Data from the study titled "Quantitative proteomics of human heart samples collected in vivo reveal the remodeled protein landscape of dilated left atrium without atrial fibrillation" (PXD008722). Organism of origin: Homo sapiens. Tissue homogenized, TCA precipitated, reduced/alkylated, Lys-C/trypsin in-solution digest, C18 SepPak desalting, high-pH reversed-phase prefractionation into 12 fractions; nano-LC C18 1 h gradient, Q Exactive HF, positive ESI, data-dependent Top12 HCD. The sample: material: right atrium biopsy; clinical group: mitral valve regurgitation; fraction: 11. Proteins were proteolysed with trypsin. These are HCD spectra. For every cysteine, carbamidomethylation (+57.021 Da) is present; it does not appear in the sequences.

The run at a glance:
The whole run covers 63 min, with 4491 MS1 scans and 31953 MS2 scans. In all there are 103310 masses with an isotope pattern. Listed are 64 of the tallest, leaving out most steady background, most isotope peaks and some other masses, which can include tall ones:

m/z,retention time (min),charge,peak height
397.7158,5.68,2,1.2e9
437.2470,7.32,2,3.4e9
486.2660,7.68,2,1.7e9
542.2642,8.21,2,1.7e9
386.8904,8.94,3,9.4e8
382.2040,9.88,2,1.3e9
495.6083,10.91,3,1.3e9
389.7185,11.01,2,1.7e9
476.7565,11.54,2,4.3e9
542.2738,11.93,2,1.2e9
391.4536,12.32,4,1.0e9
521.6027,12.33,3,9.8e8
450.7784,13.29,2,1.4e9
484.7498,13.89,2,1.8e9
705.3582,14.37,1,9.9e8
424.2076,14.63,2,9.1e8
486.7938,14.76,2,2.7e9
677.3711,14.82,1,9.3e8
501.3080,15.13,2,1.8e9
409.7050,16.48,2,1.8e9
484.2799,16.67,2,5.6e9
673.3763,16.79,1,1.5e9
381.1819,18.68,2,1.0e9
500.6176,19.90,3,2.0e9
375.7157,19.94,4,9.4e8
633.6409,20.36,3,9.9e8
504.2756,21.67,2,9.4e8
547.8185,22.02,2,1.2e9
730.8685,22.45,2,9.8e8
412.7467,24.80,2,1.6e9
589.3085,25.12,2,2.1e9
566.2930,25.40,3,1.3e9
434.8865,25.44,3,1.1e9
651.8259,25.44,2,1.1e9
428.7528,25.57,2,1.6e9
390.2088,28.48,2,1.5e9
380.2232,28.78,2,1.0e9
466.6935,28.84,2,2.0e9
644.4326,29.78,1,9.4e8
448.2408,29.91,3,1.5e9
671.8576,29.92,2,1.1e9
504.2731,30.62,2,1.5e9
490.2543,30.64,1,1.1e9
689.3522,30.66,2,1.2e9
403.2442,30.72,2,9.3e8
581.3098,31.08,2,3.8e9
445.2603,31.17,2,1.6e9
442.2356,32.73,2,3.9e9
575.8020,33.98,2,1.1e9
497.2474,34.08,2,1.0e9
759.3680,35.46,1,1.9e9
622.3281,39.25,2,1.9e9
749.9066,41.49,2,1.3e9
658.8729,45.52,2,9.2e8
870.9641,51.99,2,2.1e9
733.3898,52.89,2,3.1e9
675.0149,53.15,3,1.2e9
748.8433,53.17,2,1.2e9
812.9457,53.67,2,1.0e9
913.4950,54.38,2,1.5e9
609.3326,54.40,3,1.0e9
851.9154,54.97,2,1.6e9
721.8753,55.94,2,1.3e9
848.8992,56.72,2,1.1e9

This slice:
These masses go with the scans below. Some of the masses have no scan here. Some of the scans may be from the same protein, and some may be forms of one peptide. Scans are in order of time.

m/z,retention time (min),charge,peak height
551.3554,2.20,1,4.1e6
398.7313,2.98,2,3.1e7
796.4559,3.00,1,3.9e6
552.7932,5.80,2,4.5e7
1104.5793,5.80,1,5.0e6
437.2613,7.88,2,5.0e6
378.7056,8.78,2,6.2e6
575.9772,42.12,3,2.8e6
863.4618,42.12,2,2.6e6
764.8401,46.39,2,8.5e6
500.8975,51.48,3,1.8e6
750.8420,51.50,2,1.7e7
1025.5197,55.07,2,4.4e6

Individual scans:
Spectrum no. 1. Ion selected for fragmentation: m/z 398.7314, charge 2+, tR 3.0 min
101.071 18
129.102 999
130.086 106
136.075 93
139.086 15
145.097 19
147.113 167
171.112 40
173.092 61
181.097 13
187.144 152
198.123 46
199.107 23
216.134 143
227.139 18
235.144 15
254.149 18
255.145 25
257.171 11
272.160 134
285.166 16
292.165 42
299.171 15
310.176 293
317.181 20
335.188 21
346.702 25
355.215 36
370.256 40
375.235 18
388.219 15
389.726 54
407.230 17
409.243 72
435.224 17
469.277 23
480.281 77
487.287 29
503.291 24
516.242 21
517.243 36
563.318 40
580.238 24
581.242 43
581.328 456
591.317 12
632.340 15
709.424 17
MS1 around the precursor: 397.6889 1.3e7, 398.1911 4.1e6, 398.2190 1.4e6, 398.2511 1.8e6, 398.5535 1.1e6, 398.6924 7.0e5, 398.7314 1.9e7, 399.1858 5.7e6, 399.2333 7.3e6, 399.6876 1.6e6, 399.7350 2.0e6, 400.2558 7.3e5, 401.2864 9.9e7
Interpretation: SKTAVYK (99%)
Protein: Caveolae-associated protein 1 (CAVIN1, Q6NZI2)
Matched peaks:
y_1-H2O	129.102
y_1-NH3	130.086
imm. Y	136.075
internal-TA-CO	145.097
y_1	147.113
internal-AV	171.112
internal-TA	173.092
b_2-H2O	198.123
b_2-NH3	199.107
b_2	216.134
b_5-H2O^2+	235.144
internal-TAV-H2O	254.149
internal-TAV	272.160
y_2-H2O	292.165
b_3-H2O	299.171
y_2	310.176
b_3	317.181
y_6-NH3^2+	346.702
y_6^2+	355.215
b_4	388.219
prec-H2O^2+	389.726
y_3	409.243
internal-TAVY	435.224
b_5-H2O	469.277
y_4	480.281
b_5	487.287
y_5-H2O	563.318
y_5	581.328
b_6-H2O	632.340
y_6	709.424

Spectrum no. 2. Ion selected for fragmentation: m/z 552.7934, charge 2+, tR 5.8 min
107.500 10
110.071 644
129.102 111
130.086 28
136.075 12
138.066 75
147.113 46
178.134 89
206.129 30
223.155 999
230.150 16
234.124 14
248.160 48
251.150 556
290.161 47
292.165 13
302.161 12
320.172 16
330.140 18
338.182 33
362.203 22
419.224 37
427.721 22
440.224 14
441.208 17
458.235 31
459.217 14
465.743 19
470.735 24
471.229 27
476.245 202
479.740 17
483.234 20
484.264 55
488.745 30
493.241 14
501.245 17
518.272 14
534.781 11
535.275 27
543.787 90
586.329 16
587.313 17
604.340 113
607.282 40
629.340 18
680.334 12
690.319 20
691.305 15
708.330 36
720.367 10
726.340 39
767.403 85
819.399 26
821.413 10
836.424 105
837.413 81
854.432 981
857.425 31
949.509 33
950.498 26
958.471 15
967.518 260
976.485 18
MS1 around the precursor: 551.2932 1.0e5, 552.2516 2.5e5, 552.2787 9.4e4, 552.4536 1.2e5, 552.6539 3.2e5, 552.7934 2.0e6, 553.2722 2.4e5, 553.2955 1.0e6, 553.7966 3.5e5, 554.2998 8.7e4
Interpretation: HISYKGGNTK (99%)
Protein: Collagen alpha-1(XIV) chain (COL14A1, Q05707)
Matched peaks:
imm. H	110.071
y_1-H2O	129.102
y_1-NH3	130.086
imm. Y	136.075
y_1	147.113
a_2	223.155
y_2-H2O	230.150
y_2	248.160
b_2	251.150
internal-YK	292.165
b_3-H2O	320.172
internal-GGNT	330.140
b_3	338.182
y_3	362.203
y_4	419.224
y_8^2+	427.721
y_5-H2O	458.235
y_5-NH3	459.217
b_9-H2O^2+	470.735
b_9-NH3^2+	471.229
y_5	476.245
b_9^2+	479.740
b_4-H2O	483.234
y_9^2+	484.264
b_4	501.245
prec-H2O^2+	543.787
y_6-H2O	586.329
y_6-NH3	587.313
y_6	604.340
b_5	629.340
y_7	767.403
y_8-H2O	836.424
y_8-NH3	837.413
y_8	854.432
b_8	857.425
y_9-H2O	949.509
y_9-NH3	950.498
b_9	958.471
y_9	967.518

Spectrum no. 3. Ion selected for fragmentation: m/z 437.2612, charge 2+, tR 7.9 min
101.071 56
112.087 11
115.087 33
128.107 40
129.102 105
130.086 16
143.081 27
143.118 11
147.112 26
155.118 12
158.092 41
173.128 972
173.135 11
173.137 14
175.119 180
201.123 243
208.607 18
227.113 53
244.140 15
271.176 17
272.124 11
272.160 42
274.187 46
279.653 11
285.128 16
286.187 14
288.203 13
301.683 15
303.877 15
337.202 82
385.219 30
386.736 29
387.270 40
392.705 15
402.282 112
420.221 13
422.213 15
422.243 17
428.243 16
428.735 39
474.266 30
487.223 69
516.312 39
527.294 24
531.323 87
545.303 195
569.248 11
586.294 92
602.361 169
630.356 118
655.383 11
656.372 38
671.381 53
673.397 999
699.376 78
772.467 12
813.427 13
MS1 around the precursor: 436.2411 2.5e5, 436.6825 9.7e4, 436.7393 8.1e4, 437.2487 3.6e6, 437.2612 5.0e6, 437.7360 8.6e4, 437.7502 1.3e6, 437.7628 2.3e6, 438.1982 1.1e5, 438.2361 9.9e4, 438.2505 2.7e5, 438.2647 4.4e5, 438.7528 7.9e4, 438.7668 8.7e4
Interpretation: TVAAEVRK (99%)
Protein: Dedicator of cytokinesis protein 7 (DOCK7, Q96N67) (or a close relative)
Matched peaks:
imm. R-NH3	112.087
internal-AA-CO	115.087
y_1-H2O	129.102
y_1-NH3	130.086
internal-AA	143.081
y_1	147.112
a_2	173.128
b_2	201.123
internal-AAE	272.124
b_3	272.160
y_2-NH3	286.187
y_5^2+	301.683
y_6^2+	337.202
internal-EVR	385.219
y_7^2+	386.736
y_3	402.282
y_4	531.323
y_5	602.361
y_6-H2O	655.383
y_6-NH3	656.372
y_6	673.397
y_7	772.467
Likely interfering peptide: RSNEVLR, charge 2, m/z 437.25; its peaks: y_1 175.119, b_2 244.140, y_2 288.203, y_3 387.270, b_4 487.223, y_4 516.312, b_5 586.294, y_5 630.356, b_6 699.376

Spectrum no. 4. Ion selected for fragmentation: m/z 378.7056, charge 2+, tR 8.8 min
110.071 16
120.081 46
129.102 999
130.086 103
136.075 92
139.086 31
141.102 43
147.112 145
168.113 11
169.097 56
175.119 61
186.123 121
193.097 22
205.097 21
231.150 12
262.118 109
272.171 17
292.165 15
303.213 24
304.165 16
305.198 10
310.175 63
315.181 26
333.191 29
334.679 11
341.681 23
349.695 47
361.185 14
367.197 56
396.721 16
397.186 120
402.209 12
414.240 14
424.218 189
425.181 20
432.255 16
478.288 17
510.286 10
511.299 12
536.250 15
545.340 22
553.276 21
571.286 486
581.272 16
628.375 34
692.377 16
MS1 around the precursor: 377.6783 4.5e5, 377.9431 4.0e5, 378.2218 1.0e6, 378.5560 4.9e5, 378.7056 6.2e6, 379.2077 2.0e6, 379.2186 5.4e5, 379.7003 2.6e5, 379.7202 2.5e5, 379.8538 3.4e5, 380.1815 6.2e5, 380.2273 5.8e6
Interpretation: GKFGGYK (99%)
Protein: Collagen alpha-1(XIV) chain (COL14A1, Q05707)
Matched peaks:
imm. F	120.081
y_1-H2O	129.102
y_1-NH3	130.086
imm. Y	136.075
y_1	147.112
b_2-H2O	168.113
b_2-NH3	169.097
b_2	186.123
internal-FG	205.097
internal-FGG	262.118
y_2-H2O	292.165
a_3	305.198
y_2	310.175
b_3-H2O	315.181
b_3	333.191
y_6-NH3^2+	341.681
y_3	367.197
y_4	424.218
internal-FGGY	425.181
y_5	571.286

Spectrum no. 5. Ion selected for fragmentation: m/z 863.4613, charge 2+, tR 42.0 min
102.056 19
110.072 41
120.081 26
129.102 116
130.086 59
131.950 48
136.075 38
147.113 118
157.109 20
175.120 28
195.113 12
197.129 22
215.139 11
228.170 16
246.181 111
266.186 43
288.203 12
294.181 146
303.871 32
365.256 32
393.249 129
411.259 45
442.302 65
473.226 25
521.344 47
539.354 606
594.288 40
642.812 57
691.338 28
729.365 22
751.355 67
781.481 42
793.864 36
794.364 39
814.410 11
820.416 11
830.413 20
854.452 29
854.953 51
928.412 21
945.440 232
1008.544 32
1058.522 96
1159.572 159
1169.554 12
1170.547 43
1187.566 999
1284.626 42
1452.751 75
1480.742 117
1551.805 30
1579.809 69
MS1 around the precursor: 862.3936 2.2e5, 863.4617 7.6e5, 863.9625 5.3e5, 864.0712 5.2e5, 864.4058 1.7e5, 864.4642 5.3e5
Interpretation: RWIGSETDLEPPVVK (99%)
Protein: Protein phosphatase 1 regulatory subunit 12A (PPP1R12A, O14974)
Matched peaks:
imm. E	102.056
y_1-H2O	129.102
y_1-NH3	130.086
y_1	147.113
internal-PP	195.113
internal-PV	197.129
y_2-H2O	228.170
y_2	246.181
internal-PPV	294.181
internal-PPVV	393.249
y_4	442.302
b_8^2+	473.226
y_5	539.354
b_10^2+	594.288
b_11^2+	642.812
b_12^2+	691.338
b_6	729.365
y_7	781.481
b_7	830.413
prec-H2O^2+	854.452
prec-NH3^2+	854.953
b_8-NH3	928.412
b_8	945.440
b_9	1058.522
a_10	1159.572
b_10-H2O	1169.554
b_10-NH3	1170.547
b_10	1187.566
b_11	1284.626
a_13	1452.751
b_13	1480.742
y_14-H2O	1551.805
b_14	1579.809

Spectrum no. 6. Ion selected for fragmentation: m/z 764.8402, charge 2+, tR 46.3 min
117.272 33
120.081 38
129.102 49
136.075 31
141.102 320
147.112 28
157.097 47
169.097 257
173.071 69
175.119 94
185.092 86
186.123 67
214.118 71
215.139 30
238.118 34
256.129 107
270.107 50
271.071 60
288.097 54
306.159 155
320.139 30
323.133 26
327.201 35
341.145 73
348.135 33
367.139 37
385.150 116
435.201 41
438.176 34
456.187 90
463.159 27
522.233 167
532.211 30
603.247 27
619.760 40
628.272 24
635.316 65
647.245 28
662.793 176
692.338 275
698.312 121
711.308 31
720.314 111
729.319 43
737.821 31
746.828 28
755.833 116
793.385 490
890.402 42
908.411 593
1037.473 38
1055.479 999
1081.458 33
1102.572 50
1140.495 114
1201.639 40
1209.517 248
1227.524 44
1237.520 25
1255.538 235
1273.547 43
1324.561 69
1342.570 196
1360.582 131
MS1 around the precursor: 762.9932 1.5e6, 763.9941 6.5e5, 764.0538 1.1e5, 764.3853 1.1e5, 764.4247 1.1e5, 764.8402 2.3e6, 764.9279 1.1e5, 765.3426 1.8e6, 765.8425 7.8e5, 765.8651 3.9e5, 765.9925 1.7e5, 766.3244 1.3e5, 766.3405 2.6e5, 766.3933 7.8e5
Interpretation: APSW(diox)FDTGLSEMR (90%)
Protein: Alpha-crystallin B chain (CRYAB, P02511)
Matched peaks:
imm. F	120.081
a_2	141.102
internal-PS-CO	157.097
b_2	169.097
y_1	175.119
internal-PS	185.092
b_3-H2O	238.118
b_3	256.129
y_2	306.159
y_3	435.201
b_4-H2O	456.187
y_4	522.233
y_10-H2O^2+	628.272
y_5	635.316
y_6	692.338
y_12-H2O^2+	720.314
y_12^2+	729.319
prec-H2O^2+	755.833
y_7	793.385
y_8-H2O	890.402
y_8	908.411
y_9-H2O	1037.473
y_9	1055.479
y_10-H2O	1255.538
y_10	1273.547
y_11-H2O	1342.570
y_11	1360.582

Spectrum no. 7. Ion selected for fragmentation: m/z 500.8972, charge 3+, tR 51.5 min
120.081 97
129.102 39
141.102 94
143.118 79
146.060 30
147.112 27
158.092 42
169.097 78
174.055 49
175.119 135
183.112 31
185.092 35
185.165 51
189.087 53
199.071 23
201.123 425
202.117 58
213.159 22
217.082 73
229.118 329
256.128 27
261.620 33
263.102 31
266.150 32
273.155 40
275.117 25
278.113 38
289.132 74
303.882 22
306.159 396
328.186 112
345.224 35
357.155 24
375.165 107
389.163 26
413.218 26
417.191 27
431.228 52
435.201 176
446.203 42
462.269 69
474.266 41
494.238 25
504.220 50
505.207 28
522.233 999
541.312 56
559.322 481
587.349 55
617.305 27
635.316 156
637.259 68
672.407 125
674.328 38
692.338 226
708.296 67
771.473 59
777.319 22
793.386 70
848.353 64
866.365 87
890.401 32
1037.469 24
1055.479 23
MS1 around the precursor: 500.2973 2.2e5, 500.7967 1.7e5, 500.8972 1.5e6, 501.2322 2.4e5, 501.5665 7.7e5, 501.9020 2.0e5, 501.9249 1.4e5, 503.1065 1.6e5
Compared with scan 6, the neutral mass is about 28.00 Da lighter. Recurring here: that scan's y_1, y_2, y_3, y_4, y_5, y_6, y_7 and y_9.
Interpretation: APSW(kyn)FDTGLSEMR (90%)
Protein: Alpha-crystallin B chain (CRYAB, P02511)
Matched peaks:
imm. F	120.081
a_2	141.102
y_1-NH3	158.092
b_2	169.097
y_1	175.119
internal-LS-H2O	183.112
internal-PS	185.092
internal-DT-CO	189.087
internal-DT-H2O	199.071
internal-LS	201.123
internal-DT	217.082
b_3	256.128
y_4^2+	261.620
internal-FD	263.102
internal-SW(kyn)	278.113
y_2-NH3	289.132
y_2	306.159
internal-PSW(kyn)-H2O	357.155
internal-PSW(kyn)	375.165
y_3-H2O	417.191
y_3	435.201
b_4	446.203
y_4-H2O	504.220
y_4-NH3	505.207
y_4	522.233
y_5-H2O	617.305
y_5	635.316
internal-PSW(kyn)FD	637.259
y_6-H2O	674.328
y_6	692.338
b_6	708.296
y_7	793.386
b_8-H2O	848.353
b_8	866.365
y_8-H2O	890.401
y_9-H2O	1037.469
y_9	1055.479

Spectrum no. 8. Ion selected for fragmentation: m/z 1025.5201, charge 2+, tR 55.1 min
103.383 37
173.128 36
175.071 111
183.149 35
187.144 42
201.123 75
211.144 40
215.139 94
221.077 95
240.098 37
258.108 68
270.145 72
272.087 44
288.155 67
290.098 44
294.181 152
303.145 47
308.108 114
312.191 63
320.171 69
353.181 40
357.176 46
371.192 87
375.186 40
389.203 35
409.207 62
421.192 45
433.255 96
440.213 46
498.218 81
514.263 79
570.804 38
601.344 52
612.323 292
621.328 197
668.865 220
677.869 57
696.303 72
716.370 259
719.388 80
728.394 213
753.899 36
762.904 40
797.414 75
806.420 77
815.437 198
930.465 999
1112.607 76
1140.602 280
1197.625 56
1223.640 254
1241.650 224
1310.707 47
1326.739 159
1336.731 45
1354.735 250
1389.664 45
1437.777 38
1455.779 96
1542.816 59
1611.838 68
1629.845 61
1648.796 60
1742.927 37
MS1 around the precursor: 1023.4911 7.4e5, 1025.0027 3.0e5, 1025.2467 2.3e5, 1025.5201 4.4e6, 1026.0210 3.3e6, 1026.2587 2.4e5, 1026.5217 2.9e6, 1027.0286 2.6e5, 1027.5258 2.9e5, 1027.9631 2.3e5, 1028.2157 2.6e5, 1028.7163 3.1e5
Interpretation: YRIPADVDPLTITSSLSSD (99%)
Protein: Alpha-crystallin B chain (CRYAB, P02511)
Matched peaks:
internal-SL-CO	173.128
internal-SS	175.071
internal-IP-CO	183.149
internal-LT-CO	187.144
internal-SL	201.123
internal-IP	211.144
internal-LT	215.139
y_2	221.077
internal-SSL-H2O	270.145
internal-SSL	288.155
y_3-H2O	290.098
internal-PLT-H2O	294.181
b_2-NH3	303.145
y_3	308.108
internal-PLT	312.191
b_2	320.171
internal-SSLS	375.186
internal-ITSS	389.203
y_4	421.192
b_3	433.255
internal-PADVD	498.218
b_9^2+	514.263
b_10^2+	570.804
b_5	601.344
b_11-H2O^2+	612.323
b_11^2+	621.328
b_12-H2O^2+	668.865
b_12^2+	677.869
y_7	696.303
b_6	716.370
b_13-H2O^2+	719.388
b_13^2+	728.394
b_14-H2O^2+	762.904
b_15-H2O^2+	806.420
b_7	815.437
b_8	930.465
a_10	1112.607
b_10	1140.602
b_11-H2O	1223.640
b_11	1241.650
a_12	1326.739
b_12-H2O	1336.731
b_12	1354.735
b_13-H2O	1437.777
b_13	1455.779
b_14	1542.816
b_15-H2O	1611.838
b_15	1629.845
b_16	1742.927

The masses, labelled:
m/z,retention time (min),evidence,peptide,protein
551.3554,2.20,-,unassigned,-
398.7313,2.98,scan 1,SKTAVYK,CAVIN1
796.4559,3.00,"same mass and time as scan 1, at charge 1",SKTAVYK,CAVIN1
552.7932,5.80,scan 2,HISYKGGNTK,COL14A1
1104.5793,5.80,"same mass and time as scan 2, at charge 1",HISYKGGNTK,COL14A1
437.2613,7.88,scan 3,TVAAEVRK,DOCK7 (or a close relative)
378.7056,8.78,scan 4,GKFGGYK,COL14A1
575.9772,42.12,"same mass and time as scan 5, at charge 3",RWIGSETDLEPPVVK,PPP1R12A
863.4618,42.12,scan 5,RWIGSETDLEPPVVK,PPP1R12A
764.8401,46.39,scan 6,APSW(diox)FDTGLSEMR,CRYAB
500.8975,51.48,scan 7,APSW(kyn)FDTGLSEMR,CRYAB
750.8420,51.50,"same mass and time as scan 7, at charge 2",APSW(kyn)FDTGLSEMR,CRYAB
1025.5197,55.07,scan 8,YRIPADVDPLTITSSLSSD,CRYAB

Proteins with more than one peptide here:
- Scans 2 and 4: 2 peptides of Collagen alpha-1(XIV) chain (COL14A1, Q05707). These scans cover residues 55-61 and 1102-1111 of its 1796 residues.
- Scans 6, 7 and 8: 2 peptides of Alpha-crystallin B chain (CRYAB, P02511). These scans cover residues 57-69 and 122-140 of its 175 residues.